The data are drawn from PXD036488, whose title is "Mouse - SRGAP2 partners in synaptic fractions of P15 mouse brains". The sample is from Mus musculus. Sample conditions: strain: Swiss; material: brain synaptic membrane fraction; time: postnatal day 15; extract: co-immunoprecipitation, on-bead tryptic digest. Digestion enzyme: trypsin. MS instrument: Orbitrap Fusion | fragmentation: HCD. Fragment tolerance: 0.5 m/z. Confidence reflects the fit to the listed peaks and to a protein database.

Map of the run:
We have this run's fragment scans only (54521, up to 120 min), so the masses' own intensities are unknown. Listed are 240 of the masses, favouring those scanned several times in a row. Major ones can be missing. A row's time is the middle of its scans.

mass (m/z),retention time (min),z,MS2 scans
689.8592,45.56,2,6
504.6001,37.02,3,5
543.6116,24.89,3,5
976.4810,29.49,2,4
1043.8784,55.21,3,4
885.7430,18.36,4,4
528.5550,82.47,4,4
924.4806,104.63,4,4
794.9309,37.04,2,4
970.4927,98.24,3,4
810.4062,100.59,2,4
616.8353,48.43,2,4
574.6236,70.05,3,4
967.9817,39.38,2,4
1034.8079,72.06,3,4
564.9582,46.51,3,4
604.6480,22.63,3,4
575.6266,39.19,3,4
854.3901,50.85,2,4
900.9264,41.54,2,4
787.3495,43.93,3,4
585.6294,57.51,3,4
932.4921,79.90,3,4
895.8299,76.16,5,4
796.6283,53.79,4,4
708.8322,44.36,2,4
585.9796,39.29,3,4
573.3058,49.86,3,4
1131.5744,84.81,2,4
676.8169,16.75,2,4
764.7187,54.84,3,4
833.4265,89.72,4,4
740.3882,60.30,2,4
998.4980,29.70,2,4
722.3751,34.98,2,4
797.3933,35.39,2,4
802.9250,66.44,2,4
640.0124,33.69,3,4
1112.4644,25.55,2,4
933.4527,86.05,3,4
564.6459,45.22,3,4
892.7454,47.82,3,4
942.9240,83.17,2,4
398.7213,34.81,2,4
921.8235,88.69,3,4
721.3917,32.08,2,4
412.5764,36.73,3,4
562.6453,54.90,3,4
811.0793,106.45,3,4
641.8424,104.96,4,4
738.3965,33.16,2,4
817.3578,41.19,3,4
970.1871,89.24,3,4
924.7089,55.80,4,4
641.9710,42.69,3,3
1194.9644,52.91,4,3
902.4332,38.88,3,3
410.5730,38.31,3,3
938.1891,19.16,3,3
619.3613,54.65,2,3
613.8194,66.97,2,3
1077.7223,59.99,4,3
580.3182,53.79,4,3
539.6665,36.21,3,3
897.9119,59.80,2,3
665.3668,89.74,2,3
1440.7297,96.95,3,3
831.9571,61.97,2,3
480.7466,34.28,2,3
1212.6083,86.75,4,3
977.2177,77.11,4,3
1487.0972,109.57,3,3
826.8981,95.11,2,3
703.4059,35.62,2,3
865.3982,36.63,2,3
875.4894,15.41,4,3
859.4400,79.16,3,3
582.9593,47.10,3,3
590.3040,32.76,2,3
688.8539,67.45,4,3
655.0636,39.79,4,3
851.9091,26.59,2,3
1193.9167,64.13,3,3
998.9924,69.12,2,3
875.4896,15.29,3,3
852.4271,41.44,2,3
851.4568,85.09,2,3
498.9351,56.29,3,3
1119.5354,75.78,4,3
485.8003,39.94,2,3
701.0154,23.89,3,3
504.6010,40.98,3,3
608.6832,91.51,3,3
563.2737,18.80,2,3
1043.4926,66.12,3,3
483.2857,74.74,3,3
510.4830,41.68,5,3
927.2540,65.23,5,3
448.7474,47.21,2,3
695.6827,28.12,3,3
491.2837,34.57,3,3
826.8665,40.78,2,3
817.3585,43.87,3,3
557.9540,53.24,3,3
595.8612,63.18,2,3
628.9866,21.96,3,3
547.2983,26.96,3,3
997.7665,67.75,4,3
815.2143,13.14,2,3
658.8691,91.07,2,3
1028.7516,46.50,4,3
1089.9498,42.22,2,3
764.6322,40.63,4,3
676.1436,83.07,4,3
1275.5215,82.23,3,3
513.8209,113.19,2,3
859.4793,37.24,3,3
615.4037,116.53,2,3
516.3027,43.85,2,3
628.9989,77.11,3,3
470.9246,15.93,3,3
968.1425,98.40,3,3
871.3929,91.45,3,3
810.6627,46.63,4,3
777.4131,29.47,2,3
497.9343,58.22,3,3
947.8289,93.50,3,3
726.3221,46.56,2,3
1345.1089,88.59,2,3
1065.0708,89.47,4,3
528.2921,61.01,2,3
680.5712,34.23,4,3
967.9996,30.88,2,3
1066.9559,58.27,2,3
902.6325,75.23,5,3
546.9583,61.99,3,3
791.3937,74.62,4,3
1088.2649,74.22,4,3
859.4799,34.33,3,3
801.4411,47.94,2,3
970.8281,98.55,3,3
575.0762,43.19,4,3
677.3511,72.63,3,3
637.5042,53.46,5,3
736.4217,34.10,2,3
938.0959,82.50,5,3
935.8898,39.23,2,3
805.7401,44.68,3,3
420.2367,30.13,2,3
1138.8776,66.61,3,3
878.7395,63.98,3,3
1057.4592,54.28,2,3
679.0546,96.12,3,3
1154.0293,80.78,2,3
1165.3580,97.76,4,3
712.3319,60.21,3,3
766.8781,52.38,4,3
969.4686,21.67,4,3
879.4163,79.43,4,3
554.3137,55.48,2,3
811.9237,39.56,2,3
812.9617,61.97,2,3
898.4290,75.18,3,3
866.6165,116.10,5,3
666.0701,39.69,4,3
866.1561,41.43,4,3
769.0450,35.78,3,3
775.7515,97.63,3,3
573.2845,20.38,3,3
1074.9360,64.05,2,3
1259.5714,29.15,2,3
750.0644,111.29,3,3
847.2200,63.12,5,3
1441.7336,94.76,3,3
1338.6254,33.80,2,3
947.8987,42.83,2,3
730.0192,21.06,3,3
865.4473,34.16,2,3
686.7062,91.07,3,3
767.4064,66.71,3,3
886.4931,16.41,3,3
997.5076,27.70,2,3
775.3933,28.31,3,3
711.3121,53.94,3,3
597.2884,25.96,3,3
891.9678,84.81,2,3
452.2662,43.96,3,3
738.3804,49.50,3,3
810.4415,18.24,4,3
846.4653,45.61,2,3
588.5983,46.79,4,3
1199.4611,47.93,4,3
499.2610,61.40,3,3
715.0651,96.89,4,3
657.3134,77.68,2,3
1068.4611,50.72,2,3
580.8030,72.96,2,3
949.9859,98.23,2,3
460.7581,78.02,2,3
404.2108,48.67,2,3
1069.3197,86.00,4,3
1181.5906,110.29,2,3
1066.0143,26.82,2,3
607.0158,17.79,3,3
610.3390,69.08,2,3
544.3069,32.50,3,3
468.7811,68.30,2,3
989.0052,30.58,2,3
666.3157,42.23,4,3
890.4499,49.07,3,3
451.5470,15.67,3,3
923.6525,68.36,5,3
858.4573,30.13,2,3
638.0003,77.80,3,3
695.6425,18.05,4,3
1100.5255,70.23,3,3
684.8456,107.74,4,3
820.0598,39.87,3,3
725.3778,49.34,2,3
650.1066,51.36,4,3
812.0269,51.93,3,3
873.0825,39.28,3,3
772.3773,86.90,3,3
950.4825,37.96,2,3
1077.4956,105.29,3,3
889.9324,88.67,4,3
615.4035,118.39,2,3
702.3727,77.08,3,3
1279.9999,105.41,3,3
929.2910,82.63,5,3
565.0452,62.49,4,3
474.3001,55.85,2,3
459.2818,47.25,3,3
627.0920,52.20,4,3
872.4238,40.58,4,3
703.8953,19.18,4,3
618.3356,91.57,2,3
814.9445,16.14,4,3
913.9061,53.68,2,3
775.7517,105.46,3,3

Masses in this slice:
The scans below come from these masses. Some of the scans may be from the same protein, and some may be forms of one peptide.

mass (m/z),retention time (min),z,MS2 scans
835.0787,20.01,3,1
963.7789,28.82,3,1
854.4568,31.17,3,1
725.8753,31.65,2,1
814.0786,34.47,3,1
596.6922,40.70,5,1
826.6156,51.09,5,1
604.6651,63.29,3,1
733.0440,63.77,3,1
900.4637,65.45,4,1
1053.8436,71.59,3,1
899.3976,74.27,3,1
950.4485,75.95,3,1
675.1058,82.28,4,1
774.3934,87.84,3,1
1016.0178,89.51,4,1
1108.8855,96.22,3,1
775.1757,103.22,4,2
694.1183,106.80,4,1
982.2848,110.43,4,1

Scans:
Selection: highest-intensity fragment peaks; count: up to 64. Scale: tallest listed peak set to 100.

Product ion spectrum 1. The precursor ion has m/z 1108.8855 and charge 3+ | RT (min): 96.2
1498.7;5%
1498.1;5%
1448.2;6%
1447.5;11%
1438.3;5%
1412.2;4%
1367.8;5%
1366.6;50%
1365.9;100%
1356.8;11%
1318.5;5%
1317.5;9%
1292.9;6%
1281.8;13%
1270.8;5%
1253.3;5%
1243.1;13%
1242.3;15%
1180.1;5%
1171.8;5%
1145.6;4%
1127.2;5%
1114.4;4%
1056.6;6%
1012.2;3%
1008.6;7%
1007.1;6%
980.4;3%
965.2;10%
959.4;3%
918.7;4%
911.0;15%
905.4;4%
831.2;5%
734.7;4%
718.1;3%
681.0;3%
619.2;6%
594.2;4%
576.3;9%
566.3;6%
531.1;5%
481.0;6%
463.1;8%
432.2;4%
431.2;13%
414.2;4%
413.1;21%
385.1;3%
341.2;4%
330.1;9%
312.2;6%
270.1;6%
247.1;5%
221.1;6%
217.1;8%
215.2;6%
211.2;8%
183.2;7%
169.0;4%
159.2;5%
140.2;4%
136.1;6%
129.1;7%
Identified fragments: 129.1 [y1-H2O+], 136.1 [immonium Y], 217.1 [b2+], 312.2 [b3-H2O+], 330.1 [b3+], 413.1 [b4-H2O+], 414.2 [b4-H2O+ isotope], 431.2 [b4+], 432.2 [b4+ isotope], 576.3 [b5-H2O+], 594.2 [b5+], 1180.1 [y20++], 1281.8 [y10-H2O+ or y22++], 1317.5 [y23++], 1356.8 [y11+], 1365.9 [y24++], 1447.5 [y25++]
Candidate: TDITYPAGFMDVISIDKTGEN(+0.98)FRLIYDTK (20%) / TDITYPAGFMDVISIDKTGENFRLIYDTK as its M+1 isotope (5%) / TDITYPAGFMDVISIDKTGENFR(+0.98)LIYDTK (5%)
Source protein: Small ribosomal subunit protein eS4 (Rps4x, P62702), if the peptide is right

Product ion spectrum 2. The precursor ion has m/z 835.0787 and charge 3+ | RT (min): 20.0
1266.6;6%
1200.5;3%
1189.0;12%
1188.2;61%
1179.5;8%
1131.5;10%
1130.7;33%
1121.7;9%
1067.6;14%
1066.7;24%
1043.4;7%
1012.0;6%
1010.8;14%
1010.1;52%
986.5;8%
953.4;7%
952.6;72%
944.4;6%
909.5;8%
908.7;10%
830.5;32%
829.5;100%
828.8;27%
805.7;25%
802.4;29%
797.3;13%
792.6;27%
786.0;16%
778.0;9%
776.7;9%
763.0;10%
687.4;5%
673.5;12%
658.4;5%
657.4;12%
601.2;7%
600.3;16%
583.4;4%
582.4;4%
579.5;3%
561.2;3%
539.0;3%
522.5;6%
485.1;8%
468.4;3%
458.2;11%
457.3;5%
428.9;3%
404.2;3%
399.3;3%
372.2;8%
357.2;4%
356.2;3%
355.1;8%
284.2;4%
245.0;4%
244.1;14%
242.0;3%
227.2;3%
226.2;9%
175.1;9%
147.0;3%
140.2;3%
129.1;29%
Identified fragments: 175.1 [y1+], 244.1 [b2+], 355.1 [b3-NH3+], 372.2 [b3+], 458.2 [y4+], 485.1 [b4+], 522.5 [y10++], 579.5 [y11++], 600.3 [b5+], 601.2 [b5+ isotope], 792.6 [y22+++], 802.4 [y7+], 908.7 [y17++], 952.6 [y18++], 986.5 [y9+], 1010.1 [y19++], 1043.4 [y10+], 1066.7 [y20++], 1121.7 [b21++ or y21-H2O++], 1130.7 [y21++], 1179.5 [y22-NH3++ or y22-H2O++], 1188.2 [y22++], 1200.5 [b11-NH3+]
Candidate: KDQLDSVSGRMENGPSESKPVSR (99%)
Source protein: DmX-like protein 2 (Dmxl2, Q8BPN8)

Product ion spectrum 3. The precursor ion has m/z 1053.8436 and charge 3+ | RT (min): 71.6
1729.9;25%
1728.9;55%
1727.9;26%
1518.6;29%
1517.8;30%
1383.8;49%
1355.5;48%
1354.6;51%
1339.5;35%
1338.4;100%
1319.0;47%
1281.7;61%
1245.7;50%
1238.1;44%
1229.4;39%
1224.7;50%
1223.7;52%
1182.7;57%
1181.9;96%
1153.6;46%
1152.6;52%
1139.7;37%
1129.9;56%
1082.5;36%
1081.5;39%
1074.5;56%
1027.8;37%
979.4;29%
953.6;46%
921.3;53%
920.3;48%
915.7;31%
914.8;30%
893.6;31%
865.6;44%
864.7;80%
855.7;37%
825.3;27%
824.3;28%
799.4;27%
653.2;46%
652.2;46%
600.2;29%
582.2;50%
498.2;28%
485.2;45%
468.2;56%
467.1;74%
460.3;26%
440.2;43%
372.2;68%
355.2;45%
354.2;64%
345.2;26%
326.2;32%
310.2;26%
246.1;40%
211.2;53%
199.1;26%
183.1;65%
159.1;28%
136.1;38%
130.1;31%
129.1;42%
Identified fragments: 129.1 [y1-H2O+], 136.1 [immonium Y], 159.1 [a2+], 246.1 [y2+], 345.2 [y3+], 354.2 [b4-H2O+], 372.2 [b4+], 460.3 [y4+], 485.2 [b5+], 824.3 [y7+], 864.7 [y15++], 914.8 [y16++], 953.6 [y8+], 979.4 [y17-H2O++], 1081.5 [y9+], 1152.6 [y10+], 1153.6 [y10+ isotope], 1181.9 [y21++], 1223.7 [y11+], 1224.7 [y11+ isotope], 1245.7 [y22++], 1338.4 [y24++], 1354.6 [y12+], 1355.5 [y12+ isotope], 1517.8 [y13+], 1518.6 [y13+ isotope], 1727.9 [y15+]
Candidate: EGANINAQSQNGFTPLYMAAQENHIDVVK (99%)
Source protein: Ankyrin-2 (Ank2, Q8C8R3)

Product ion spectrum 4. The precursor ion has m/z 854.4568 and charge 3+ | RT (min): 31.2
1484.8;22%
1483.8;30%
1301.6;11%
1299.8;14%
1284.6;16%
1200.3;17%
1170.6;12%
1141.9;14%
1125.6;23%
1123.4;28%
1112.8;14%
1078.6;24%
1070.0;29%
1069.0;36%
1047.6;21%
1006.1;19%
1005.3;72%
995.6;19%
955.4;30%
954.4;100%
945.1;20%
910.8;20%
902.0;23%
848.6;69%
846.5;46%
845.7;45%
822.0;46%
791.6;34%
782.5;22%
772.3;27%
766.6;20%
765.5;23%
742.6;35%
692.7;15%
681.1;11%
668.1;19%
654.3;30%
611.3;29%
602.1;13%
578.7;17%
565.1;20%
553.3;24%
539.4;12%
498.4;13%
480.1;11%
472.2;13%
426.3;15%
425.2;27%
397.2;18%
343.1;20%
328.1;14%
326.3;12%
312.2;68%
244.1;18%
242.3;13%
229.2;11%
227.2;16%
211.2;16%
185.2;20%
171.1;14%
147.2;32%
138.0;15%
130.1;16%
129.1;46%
Identified fragments: 129.1 [y1-H2O+], 147.2 [y1+], 171.1 [a2+], 312.2 [b3+], 397.2 [a4+], 425.2 [b4+], 553.3 [b5+], 654.3 [b6+], 742.6 [y14++], 791.6 [y15++], 848.6 [precursor-H2O+++], 954.4 [y18++], 1005.3 [y19++], 1069.0 [y20++], 1078.6 [b10+], 1125.6 [y21++], 1299.8 [y12+], 1483.8 [y14+], 1484.8 [y14+ isotope]
Candidate: TPIIKTPEVVPSVAAEESHRGSEK (90%)
Source protein: Ankyrin-2 (Ank2, Q8C8R3)

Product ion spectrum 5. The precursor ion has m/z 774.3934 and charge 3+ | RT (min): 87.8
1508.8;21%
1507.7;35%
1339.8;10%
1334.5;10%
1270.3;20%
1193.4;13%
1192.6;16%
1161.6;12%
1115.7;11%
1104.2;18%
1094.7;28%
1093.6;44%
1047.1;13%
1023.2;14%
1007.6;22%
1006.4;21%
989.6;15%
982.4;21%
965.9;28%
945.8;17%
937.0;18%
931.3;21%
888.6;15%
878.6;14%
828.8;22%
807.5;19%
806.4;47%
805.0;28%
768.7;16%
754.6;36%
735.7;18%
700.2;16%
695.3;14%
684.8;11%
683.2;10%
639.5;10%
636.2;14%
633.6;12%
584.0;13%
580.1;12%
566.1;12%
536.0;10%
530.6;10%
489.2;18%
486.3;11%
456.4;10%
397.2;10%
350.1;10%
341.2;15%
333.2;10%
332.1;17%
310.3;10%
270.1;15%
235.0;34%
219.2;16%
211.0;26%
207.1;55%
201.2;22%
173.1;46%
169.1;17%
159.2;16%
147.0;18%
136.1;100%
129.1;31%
Identified fragments: 129.1 [y1-H2O+], 136.1 [immonium Y], 147.0 [y1+], 207.1 [a2+], 235.0 [b2+], 332.1 [b3-H2O+], 350.1 [b3+], 566.1 [b5+], 636.2 [y5+], 695.3 [b6-H2O+], 754.6 [y14++], 768.7 [precursor-H2O+++], 805.0 [y15++], 806.4 [y7+], 807.5 [y7+ isotope], 878.6 [y16++], 982.4 [b9+], 1006.4 [y9+], 1093.6 [y10+], 1094.7 [y10+ isotope], 1192.6 [y11+], 1193.4 [y11+ isotope], 1339.8 [y12+], 1507.7 [y14+], 1508.8 [y14+ isotope]
Candidate: YADDTFTPAFVSTVGIDFKVK (99%)
Source protein: Ras-related protein Rab-3B (Rab3b, Q9CZT8)

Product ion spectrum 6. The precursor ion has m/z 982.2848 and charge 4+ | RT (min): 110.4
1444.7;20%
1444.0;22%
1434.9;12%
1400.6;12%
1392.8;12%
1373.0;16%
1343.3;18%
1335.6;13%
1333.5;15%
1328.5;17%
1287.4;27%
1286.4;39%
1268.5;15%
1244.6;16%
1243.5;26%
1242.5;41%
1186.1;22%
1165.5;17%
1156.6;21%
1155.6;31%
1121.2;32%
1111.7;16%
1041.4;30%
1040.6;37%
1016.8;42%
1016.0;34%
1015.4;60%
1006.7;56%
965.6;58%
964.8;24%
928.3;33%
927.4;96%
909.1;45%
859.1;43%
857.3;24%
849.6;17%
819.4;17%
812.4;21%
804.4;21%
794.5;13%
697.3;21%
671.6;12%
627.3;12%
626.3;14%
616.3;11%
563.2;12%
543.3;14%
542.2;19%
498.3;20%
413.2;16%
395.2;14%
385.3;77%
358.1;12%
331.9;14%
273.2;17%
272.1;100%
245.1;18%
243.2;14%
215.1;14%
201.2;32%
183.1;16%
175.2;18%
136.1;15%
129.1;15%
Identified fragments: 175.2 [y1+], 272.1 [y2+], 385.3 [y3+], 498.3 [y4+], 626.3 [y5+], 697.3 [y6+], 812.4 [y7+], 819.4 [b8+], 859.1 [b16++], 927.4 [y8+], 928.3 [y8+ isotope], 1015.4 [b19++], 1040.6 [y9+], 1041.4 [y9+ isotope], 1111.7 [b21-H2O++], 1155.6 [y10+], 1156.6 [y10+ isotope], 1242.5 [y11+], 1243.5 [y11+ isotope], 1268.5 [y23++], 1286.4 [b24++], 1434.9 [b27-H2O++], 1444.0 [b27++]
Candidate: SAPVLIHTSKPFLPDIVLTPLSDELSDIDDAQILPR (90%)
Source protein: Garnl1 protein (Ralgapa1, B7ZNA3)

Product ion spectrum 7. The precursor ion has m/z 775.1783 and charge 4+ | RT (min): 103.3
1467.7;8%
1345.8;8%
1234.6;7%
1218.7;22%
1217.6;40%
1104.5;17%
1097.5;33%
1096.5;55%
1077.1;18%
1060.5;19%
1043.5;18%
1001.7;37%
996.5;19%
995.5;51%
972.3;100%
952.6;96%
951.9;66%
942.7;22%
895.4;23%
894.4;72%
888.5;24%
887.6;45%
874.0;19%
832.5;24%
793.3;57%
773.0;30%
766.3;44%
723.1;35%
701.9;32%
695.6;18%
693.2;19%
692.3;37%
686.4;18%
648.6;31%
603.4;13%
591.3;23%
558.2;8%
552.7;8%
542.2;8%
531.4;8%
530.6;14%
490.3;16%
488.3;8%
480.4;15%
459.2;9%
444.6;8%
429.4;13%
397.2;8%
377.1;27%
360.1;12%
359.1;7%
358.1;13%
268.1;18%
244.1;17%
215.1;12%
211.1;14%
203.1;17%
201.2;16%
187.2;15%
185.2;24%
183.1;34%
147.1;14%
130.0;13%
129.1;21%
Identified fragments: 129.1 [a1+ or y1-H2O+], 147.1 [y1+], 360.1 [y3-NH3+], 377.1 [y3+], 397.2 [y7++], 444.6 [b8++], 490.3 [y4+], 591.3 [y5+], 603.4 [b5+], 692.3 [y6+], 693.2 [y6+ isotope], 701.9 [b19+++], 723.1 [b13++], 793.3 [y7+], 832.5 [y23+++], 887.6 [b16++], 894.4 [y8+], 895.4 [y8+ isotope], 951.9 [b17++], 995.5 [y9+], 996.5 [y9+ isotope], 1001.7 [b18++], 1043.5 [b19-NH3++ or b19-H2O++], 1096.5 [y10+], 1097.5 [y10+ isotope], 1104.5 [b10+], 1217.6 [b11+], 1218.7 [b11+ isotope], 1345.8 [b12+], 1467.7 [b27-NH3++ or b27-H2O++]
Candidate: RLGYISVVDTLKVVTEEVTTTTTTITEK (99%)
Source protein: Ankyrin-2 (Ank2, Q8C8R3)

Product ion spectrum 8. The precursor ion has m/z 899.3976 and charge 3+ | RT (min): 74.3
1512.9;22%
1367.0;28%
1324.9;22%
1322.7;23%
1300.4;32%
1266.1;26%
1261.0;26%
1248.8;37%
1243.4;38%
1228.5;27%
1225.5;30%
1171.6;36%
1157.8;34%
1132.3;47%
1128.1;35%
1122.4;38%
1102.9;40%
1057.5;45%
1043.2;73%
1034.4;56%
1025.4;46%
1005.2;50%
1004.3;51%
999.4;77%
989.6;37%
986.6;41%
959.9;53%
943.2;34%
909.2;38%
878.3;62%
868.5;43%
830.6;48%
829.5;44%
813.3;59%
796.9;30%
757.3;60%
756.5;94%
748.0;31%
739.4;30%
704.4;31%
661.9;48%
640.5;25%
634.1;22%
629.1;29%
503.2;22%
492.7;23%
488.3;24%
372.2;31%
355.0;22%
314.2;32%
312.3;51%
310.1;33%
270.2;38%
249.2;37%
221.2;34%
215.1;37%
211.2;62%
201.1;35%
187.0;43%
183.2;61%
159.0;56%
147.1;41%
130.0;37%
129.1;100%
Identified fragments: nothing assigned
Candidate: unassigned

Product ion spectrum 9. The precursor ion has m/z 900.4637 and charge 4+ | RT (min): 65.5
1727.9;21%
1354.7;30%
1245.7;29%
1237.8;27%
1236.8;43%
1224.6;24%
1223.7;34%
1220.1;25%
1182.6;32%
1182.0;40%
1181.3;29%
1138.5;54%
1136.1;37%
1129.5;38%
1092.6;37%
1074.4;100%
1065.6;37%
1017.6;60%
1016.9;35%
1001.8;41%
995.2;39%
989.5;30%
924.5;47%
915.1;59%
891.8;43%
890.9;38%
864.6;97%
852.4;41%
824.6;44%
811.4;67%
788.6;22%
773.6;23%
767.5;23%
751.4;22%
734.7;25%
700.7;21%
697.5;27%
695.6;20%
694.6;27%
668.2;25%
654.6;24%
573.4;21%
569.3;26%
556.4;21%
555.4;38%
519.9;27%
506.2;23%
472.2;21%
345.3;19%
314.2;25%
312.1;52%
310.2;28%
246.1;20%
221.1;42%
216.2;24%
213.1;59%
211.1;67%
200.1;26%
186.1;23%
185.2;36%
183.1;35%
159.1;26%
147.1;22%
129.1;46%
Against scan 3, this peptide measures about 439.32 Da heavier. Recurring here: that scan's y7+, y11+, y12+, y15+, y15++, y16++, y21++ and y22++. Moved by the same mass: scan 3's b4+ to 811.4 (b8+ here), b5+ to 924.5 (b9+ here).
Identified fragments: 129.1 [y1-H2O+], 147.1 [y1+], 185.2 [a2+], 213.1 [b2+], 246.1 [y2+], 312.1 [b3+], 345.3 [y3+], 519.9 [b10++], 555.4 [b11++ or y5-H2O+], 569.3 [b5+], 573.4 [y5+], 697.5 [b7+], 811.4 [b8+], 824.6 [y7+], 864.6 [y15++], 915.1 [y16++], 924.5 [b9+], 1016.9 [y18++], 1074.4 [y19++], 1138.5 [y20++], 1182.0 [y21++], 1223.7 [y11+], 1224.6 [y11+ isotope], 1245.7 [y22++], 1354.7 [y12+], 1727.9 [y15+]
Candidate: VLVKEGANINAQSQNGFTPLYMAAQENHIDVVK (99%)
Source protein: Ankyrin-2 (Ank2, Q8C8R3)

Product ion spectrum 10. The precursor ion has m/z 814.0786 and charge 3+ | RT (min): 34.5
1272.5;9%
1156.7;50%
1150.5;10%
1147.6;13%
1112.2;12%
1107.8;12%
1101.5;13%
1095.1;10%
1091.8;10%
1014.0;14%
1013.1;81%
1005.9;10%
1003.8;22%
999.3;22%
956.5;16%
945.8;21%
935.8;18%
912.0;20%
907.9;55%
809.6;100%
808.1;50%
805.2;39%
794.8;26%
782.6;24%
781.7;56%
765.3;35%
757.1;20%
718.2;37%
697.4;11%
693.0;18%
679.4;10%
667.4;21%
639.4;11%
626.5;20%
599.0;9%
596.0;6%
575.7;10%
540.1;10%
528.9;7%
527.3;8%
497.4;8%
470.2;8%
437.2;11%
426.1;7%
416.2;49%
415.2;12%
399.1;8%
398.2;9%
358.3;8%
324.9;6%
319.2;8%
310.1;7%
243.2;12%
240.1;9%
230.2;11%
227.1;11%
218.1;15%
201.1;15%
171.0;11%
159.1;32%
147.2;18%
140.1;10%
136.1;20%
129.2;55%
Identified fragments: 129.2 [y1-H2O+], 147.2 [y1+], 201.1 [y2-NH3+], 218.1 [y2+], 310.1 [b6++], 319.2 [y3+], 416.2 [y4+], 497.4 [b14+++], 626.5 [y6+], 639.4 [y12++], 697.4 [y13++], 794.8 [b15++], 808.1 [precursor-H2O+++], 907.9 [b17++], 912.0 [y17++], 956.5 [b18++], 1013.1 [b19++], 1112.2 [b21++], 1147.6 [b22++ or y22-H2O++], 1156.7 [y22++]
Candidate: KGSSEESVDEDRGLVPEPLPTAK (99%)
Source protein: Ankyrin-2 (Ank2, Q8C8R3)

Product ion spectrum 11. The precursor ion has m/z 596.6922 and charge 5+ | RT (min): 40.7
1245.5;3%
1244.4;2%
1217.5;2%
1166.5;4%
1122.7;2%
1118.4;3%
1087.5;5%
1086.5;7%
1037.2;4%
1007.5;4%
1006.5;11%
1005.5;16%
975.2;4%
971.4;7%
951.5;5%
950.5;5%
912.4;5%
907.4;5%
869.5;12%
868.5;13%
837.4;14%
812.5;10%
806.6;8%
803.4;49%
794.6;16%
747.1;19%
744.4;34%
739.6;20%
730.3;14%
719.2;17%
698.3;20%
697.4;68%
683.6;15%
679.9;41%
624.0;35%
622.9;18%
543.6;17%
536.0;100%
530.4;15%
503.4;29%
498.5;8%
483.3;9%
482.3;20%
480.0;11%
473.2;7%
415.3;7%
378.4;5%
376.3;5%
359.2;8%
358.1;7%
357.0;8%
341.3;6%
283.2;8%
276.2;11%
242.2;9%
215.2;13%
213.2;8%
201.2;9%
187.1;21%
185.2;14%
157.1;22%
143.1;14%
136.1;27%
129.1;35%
Identified fragments: 129.1 [b2++], 157.1 [y1-H2O+], 376.3 [b3-NH3+], 378.4 [b6++], 482.3 [y4+], 483.3 [y4+ isotope], 498.5 [y13+++], 503.4 [y8++], 622.9 [b11++], 624.0 [y11++], 679.9 [b12++], 697.4 [y12++], 739.6 [y6+], 744.4 [b13++], 747.1 [y13++], 868.5 [y7+], 971.4 [b8+], 1005.5 [y8+], 1006.5 [y8+ isotope], 1086.5 [b9+], 1087.5 [b9+ isotope], 1118.4 [y9+], 1244.4 [b11+]
Candidate: VRHFSQSEDTGNEVFGALHEEQPLPR (99%)
Source protein: Garnl1 protein (Ralgapa1, B7ZNA3)

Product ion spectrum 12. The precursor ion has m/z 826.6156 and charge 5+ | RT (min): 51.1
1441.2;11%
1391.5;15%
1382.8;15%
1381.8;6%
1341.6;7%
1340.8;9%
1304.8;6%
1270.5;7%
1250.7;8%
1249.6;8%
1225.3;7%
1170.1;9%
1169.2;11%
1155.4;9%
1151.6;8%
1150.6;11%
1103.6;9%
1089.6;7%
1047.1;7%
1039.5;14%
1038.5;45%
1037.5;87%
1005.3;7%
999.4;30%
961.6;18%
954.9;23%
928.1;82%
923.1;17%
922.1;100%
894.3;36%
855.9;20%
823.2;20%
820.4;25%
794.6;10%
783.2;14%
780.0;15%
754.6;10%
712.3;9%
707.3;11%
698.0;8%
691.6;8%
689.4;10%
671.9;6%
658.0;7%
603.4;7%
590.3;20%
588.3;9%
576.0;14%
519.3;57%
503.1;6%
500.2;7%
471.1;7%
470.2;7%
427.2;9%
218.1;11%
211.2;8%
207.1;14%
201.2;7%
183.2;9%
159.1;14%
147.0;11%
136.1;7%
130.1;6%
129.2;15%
Identified fragments: 136.1 [immonium Y], 147.0 [y1+], 201.2 [y2-NH3+], 207.1 [a2+], 218.1 [y2+], 427.2 [y8++], 503.1 [b9++], 519.3 [y10++], 576.0 [y11++], 588.3 [y6+], 603.4 [b11++], 671.9 [b12++], 707.3 [b13++], 712.3 [b19+++], 780.0 [b21+++], 783.2 [y15++], 855.9 [b23+++], 894.3 [b24+++], 928.1 [b25+++], 1005.3 [b9+], 1037.5 [y10+], 1038.5 [y10+ isotope], 1103.6 [b20++], 1150.6 [y11+], 1151.6 [y11+ isotope], 1169.2 [b21++], 1249.6 [y12+], 1304.8 [b36+++], 1340.8 [b24++], 1391.5 [b25++]
Candidate: SFSSDRSHTLSHASYLRDSAMIDDTVVIPSHQVSALAK (99%)
Source protein: Ankyrin-2 (Ank2, Q8C8R3)

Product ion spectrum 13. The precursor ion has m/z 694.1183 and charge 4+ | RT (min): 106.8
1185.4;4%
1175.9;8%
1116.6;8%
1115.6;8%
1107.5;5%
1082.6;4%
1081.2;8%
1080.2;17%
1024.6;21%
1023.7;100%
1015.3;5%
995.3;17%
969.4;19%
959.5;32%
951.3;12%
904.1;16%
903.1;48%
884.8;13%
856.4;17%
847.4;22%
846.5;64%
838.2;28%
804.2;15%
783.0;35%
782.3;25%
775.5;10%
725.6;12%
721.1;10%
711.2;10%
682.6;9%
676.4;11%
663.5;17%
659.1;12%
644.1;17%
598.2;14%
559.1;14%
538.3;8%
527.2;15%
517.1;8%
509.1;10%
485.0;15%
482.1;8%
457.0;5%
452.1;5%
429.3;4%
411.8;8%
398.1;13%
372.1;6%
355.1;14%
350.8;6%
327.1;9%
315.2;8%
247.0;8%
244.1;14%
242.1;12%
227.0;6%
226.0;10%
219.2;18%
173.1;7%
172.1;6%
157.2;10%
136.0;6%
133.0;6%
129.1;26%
Identified fragments: 129.1 [b2+], 136.0 [immonium Y], 226.0 [b3-H2O+], 244.1 [b3+], 398.1 [b5-NH3+], 517.1 [y4+], 527.2 [b6-NH3+], 598.2 [b7-NH3+], 644.1 [y10++], 711.2 [b8-NH3+], 725.6 [y11++], 775.5 [y6+], 782.3 [y12++], 846.5 [y13++], 856.4 [b10+], 903.1 [y14++], 959.5 [y15++], 969.4 [b11+], 995.3 [y16++], 1023.7 [y17++], 1080.2 [y18++], 1082.6 [b12+], 1115.6 [y19++], 1185.4 [b22++]
Candidate: AGDGNEAIGALIQNYIREIEELRTK (99%)
Source protein: Kinesin-like protein KIF21B (Kif21b, Q9QXL1)

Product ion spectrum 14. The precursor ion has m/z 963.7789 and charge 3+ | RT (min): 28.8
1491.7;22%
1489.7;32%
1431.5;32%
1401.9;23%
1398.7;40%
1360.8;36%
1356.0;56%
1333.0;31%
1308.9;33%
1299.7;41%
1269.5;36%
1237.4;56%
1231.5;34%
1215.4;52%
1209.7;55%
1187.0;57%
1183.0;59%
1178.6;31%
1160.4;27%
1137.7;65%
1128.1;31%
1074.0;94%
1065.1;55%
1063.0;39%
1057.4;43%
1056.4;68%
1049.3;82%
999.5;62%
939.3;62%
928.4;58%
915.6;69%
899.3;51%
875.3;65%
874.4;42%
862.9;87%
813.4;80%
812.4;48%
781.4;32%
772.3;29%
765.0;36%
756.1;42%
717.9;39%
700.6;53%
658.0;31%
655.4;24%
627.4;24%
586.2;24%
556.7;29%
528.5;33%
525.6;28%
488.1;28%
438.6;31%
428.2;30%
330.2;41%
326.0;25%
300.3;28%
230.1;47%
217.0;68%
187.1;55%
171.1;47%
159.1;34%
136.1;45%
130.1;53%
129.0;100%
Identified fragments: 129.0 [y1-H2O+], 136.1 [immonium Y], 159.1 [immonium W], 217.0 [b2+], 330.2 [b3+], 488.1 [a4+], 586.2 [y11++], 655.4 [y5+], 700.6 [y13++], 765.0 [y14++], 899.3 [y17++], 928.4 [y8+], 999.5 [y9+], 1056.4 [y10+], 1057.4 [y10+ isotope], 1137.7 [y21++], 1187.0 [y22++], 1360.8 [b12+], 1489.7 [b13+]
Candidate: SELWVYKGQGPDEPMDGASGENEHKK as its M+1 isotope (90%)
Source protein: Inositol 1,4,5-trisphosphate-gated calcium channel ITPR1 (Itpr1, P11881)

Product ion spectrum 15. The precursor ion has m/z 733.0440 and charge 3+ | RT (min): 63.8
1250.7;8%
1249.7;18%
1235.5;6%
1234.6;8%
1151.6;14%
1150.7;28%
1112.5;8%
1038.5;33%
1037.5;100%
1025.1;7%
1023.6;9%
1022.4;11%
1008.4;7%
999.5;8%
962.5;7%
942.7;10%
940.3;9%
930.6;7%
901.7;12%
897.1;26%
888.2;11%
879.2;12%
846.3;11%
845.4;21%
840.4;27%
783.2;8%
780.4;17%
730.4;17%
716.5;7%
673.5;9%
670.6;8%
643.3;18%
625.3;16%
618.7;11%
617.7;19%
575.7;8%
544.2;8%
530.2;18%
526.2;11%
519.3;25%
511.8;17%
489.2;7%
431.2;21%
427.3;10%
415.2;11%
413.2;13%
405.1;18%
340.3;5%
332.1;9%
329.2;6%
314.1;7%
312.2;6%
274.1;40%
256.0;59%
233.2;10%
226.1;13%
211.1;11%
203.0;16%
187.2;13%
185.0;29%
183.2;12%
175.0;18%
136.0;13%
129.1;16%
Compared with scan 12, this peptide measures about 1931.93 Da lighter. Recurring here: that scan's y8++, y10+, y10++, y11+, y11++, y12+ and y15++.
Identified fragments: 129.1 [y1-H2O+], 175.0 [a2+], 185.0 [b2-H2O+], 203.0 [b2+], 256.0 [b3-H2O+], 274.1 [b3+], 314.1 [y3-NH3+], 405.1 [b4+], 427.3 [y8++], 489.2 [y5+], 519.3 [y10++], 575.7 [y11++], 625.3 [y12++], 716.5 [y7+], 783.2 [y15++], 840.4 [y16++], 897.1 [y17++], 962.5 [y18++], 1037.5 [y10+], 1038.5 [y10+ isotope], 1150.7 [y11+], 1151.6 [y11+ isotope], 1249.7 [y12+], 1250.7 [y12+ isotope]
Candidate: DSAMIDDTVVIPSHQVSALAK (99%)
Source protein: Ankyrin-2 (Ank2, Q8C8R3)

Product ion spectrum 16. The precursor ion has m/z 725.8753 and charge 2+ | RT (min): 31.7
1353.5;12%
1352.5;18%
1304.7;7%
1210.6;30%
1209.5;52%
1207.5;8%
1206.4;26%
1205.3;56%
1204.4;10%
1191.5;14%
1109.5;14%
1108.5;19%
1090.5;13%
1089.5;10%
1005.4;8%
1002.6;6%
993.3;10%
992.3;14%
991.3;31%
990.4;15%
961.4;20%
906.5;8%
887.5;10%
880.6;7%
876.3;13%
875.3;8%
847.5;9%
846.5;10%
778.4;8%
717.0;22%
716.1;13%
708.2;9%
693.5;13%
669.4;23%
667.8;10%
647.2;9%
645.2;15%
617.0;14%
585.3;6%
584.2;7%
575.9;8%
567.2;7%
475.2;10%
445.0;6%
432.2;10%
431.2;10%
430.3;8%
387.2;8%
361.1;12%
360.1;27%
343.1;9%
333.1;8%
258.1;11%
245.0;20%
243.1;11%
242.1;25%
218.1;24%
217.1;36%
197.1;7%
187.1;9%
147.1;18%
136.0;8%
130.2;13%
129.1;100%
Identified fragments: 129.1 [y1-H2O+], 147.1 [y1+], 218.1 [y2+], 242.1 [b2+], 343.1 [b3+], 475.2 [y4+], 669.4 [y11++], 717.0 [precursor-H2O++], 846.5 [y7+], 961.4 [y8+], 1090.5 [y9-H2O+], 1108.5 [y9+], 1109.5 [y9+ isotope], 1191.5 [y10-H2O+], 1209.5 [y10+], 1210.6 [y10+ isotope], 1304.7 [b11+]
Candidate: IKTFDELEQEAK (99%)
Source protein: Ankyrin-2 (Ank2, Q8C8R3)

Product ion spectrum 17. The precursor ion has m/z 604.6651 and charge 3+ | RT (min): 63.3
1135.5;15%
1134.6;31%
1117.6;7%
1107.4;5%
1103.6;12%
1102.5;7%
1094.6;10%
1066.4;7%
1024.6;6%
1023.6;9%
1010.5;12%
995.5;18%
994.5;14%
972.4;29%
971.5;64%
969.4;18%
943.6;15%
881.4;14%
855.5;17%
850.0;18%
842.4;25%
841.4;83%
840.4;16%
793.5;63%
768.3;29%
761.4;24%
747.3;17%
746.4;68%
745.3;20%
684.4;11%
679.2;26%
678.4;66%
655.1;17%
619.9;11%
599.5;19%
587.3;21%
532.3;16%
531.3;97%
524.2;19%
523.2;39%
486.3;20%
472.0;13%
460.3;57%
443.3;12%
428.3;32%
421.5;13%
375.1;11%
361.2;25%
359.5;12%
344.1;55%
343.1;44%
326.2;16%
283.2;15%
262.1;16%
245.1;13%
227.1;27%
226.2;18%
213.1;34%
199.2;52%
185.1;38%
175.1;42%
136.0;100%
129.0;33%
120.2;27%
Identified fragments: 136.0 [immonium Y], 175.1 [y1+], 199.2 [a2+], 227.1 [b2+], 262.1 [y2+], 343.1 [y3-H2O+], 344.1 [y3-NH3+], 361.2 [y3+], 421.5 [y7++], 460.3 [y4+], 486.3 [b8++], 531.3 [y5+], 532.3 [y5+ isotope], 678.4 [y6+], 679.2 [y6+ isotope], 746.4 [b6+], 747.3 [b6+ isotope], 793.5 [y13++], 841.4 [y7+], 842.4 [y7+ isotope], 850.0 [y14++], 969.4 [y8+], 971.5 [b8+], 972.4 [b8+ isotope], 1066.4 [y9+], 1117.6 [b9-NH3+], 1134.6 [b9+], 1135.5 [b9+ isotope]
Candidate: IITRDFPQYFAVVSR (99%)
Source protein: Ankyrin-2 (Ank2, Q8C8R3)

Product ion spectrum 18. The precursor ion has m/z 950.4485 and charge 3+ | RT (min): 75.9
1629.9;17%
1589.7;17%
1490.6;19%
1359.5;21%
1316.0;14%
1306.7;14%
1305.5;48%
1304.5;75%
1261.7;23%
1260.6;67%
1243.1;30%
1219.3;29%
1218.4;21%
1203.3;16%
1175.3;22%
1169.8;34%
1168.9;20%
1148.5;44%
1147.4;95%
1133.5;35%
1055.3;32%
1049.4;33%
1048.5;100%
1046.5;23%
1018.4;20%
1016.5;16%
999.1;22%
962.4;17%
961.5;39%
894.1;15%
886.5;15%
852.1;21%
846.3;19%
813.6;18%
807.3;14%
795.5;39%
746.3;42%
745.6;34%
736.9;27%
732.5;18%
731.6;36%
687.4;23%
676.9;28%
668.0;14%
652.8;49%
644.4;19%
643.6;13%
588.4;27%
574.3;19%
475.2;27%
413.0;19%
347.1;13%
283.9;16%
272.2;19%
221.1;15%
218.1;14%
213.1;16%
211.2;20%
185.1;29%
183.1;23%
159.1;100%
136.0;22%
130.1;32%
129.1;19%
Identified fragments: 129.1 [y1-H2O+], 130.1 [y1-NH3+], 159.1 [immonium W], 218.1 [y2+], 347.1 [y3+], 475.2 [y4+], 574.3 [y10++], 588.4 [y5+ or b10++], 652.8 [b11++], 736.9 [b12-H2O++], 746.3 [b12++], 795.5 [b13++], 846.3 [y7+], 852.1 [b14++], 961.5 [y8+], 962.4 [y8+ isotope], 1046.5 [b9+], 1048.5 [y9+], 1049.4 [y9+ isotope], 1147.4 [y10+], 1148.5 [y10+ isotope], 1243.1 [b21-H2O++], 1260.6 [y11+], 1261.7 [y11+ isotope], 1304.5 [b11+], 1305.5 [b11+ isotope], 1490.6 [b12+], 1589.7 [b13+]
Candidate: SSQSERELEEEWVIVSDEEIQEAK (99%)
Source protein: Ankyrin-2 (Ank2, Q8C8R3)

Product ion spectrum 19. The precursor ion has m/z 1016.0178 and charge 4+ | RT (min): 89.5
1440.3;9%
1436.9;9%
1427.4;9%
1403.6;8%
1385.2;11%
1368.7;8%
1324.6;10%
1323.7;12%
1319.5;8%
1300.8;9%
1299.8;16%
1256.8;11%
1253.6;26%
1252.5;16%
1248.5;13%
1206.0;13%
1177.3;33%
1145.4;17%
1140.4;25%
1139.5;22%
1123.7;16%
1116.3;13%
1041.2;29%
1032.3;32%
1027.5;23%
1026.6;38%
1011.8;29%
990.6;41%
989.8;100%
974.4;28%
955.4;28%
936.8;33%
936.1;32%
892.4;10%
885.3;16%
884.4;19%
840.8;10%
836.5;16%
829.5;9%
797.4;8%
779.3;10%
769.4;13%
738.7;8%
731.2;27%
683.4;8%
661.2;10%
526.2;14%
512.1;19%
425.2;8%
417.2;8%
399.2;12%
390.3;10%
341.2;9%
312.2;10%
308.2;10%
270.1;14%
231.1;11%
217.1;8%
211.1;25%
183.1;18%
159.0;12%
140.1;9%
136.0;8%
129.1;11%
Identified fragments: 136.0 [immonium Y], 217.1 [b2+], 399.2 [b4-H2O+], 417.2 [b4+], 425.2 [y3+], 526.2 [y4+], 731.2 [y13++], 769.4 [y6+], 884.4 [y7+], 955.4 [y8+], 989.8 [y18++], 1011.8 [b28+++], 1026.6 [y9+], 1027.5 [y9+ isotope], 1032.3 [b19-H2O++], 1041.2 [b19++], 1139.5 [y10+], 1177.3 [y32+++], 1248.5 [y34+++], 1252.5 [y11+], 1299.8 [b24++], 1323.7 [y12+], 1324.6 [y12+ isotope], 1403.6 [b26++]
Candidate: DTVTIGKDGTRDYTEIDSIPPLPLHALLAADQDTSYR as its M+3 isotope (90%)
Source protein: DmX-like protein 2 (Dmxl2, Q8BPN8)

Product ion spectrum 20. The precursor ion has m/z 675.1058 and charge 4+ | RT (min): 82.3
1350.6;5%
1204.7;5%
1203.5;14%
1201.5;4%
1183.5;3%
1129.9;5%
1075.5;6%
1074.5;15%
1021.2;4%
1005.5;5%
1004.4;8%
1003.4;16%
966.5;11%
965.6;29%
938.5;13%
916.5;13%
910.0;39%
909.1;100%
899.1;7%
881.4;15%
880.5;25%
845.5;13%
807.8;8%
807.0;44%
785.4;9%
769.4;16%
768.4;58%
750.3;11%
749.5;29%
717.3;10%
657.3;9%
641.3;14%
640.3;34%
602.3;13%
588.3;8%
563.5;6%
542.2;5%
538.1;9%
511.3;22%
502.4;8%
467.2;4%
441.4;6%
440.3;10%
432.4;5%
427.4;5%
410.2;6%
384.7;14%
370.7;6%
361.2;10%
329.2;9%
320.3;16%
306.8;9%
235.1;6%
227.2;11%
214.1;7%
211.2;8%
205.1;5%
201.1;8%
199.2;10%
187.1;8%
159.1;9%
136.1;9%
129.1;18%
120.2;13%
Identified fragments: 214.1 [b2+], 361.2 [y3+], 384.7 [b7++], 440.3 [b4+], 502.4 [y9++], 511.3 [b5+], 588.3 [y5+], 602.3 [y11++], 640.3 [b6+], 641.3 [b6+ isotope], 717.3 [y6+], 749.5 [y13++], 768.4 [b7+], 769.4 [b7+ isotope], 807.0 [y14++], 845.5 [y7+], 880.5 [y15++], 909.1 [y16++], 916.5 [y8+], 938.5 [b9+], 965.6 [y17++], 1003.4 [y9+], 1004.4 [y9+ isotope], 1074.5 [y10+], 1075.5 [y10+ isotope], 1183.5 [b11-NH3+], 1203.5 [y11+], 1204.7 [y11+ isotope], 1350.6 [y12+]
Candidate: GRLLAEQLGFDFFEASAKENISVR (99%)
Source protein: Ras-related protein Rab-3B (Rab3b, Q9CZT8)

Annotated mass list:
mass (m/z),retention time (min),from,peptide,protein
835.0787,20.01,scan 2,KDQLDSVSGRMENGPSESKPVSR,Dmxl2
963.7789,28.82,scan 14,SELWVYKGQGPDEPMDGASGENEHKK as its M+1 isotope,Itpr1
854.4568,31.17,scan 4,TPIIKTPEVVPSVAAEESHRGSEK,Ank2
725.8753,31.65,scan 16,IKTFDELEQEAK,Ank2
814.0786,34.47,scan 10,KGSSEESVDEDRGLVPEPLPTAK,Ank2
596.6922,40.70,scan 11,VRHFSQSEDTGNEVFGALHEEQPLPR,Ralgapa1
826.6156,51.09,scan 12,SFSSDRSHTLSHASYLRDSAMIDDTVVIPSHQVSALAK,Ank2
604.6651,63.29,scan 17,IITRDFPQYFAVVSR,Ank2
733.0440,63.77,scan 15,DSAMIDDTVVIPSHQVSALAK,Ank2
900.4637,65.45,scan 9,VLVKEGANINAQSQNGFTPLYMAAQENHIDVVK,Ank2
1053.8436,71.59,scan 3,EGANINAQSQNGFTPLYMAAQENHIDVVK,Ank2
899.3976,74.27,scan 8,no label,-
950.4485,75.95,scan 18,SSQSERELEEEWVIVSDEEIQEAK,Ank2
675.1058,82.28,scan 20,GRLLAEQLGFDFFEASAKENISVR,Rab3b
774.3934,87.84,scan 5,YADDTFTPAFVSTVGIDFKVK,Rab3b
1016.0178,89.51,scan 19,DTVTIGKDGTRDYTEIDSIPPLPLHALLAADQDTSYR as its M+3 isotope,Dmxl2
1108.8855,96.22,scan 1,TDITYPAGFMDVISIDKTGEN(+0.98)FRLIYDTK (only a guess),"Rps4x, if the peptide is right"
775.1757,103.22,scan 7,RLGYISVVDTLKVVTEEVTTTTTTITEK,Ank2
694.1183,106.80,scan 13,AGDGNEAIGALIQNYIREIEELRTK,Kif21b
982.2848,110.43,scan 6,SAPVLIHTSKPFLPDIVLTPLSDELSDIDDAQILPR,Ralgapa1

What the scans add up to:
- Scans 2 and 19: 2 peptides of DmX-like protein 2 (Dmxl2, Q8BPN8). These scans cover residues 1407-1443 and 1920-1942 of its 3032 residues.
- Scans 3, 4, 7, 9, 10, 12, 15, 16, 17 and 18: 10 peptides of Ankyrin-2 (Ank2, Q8C8R3). These scans cover residues 115-147, 803-830, 901-938, 1109-1123, 1547-1570, 1697-1719, 2054-2077 and 2554-2565 of its 3898 residues.
- Scans 5 and 20: 2 peptides of Ras-related protein Rab-3B (Rab3b, Q9CZT8). These scans cover residues 42-62 and 150-173 of its 219 residues.
- Scans 6 and 11: 2 peptides of Garnl1 protein (Ralgapa1, B7ZNA3). These scans cover residues 776-811 and 815-840 of its 2082 residues.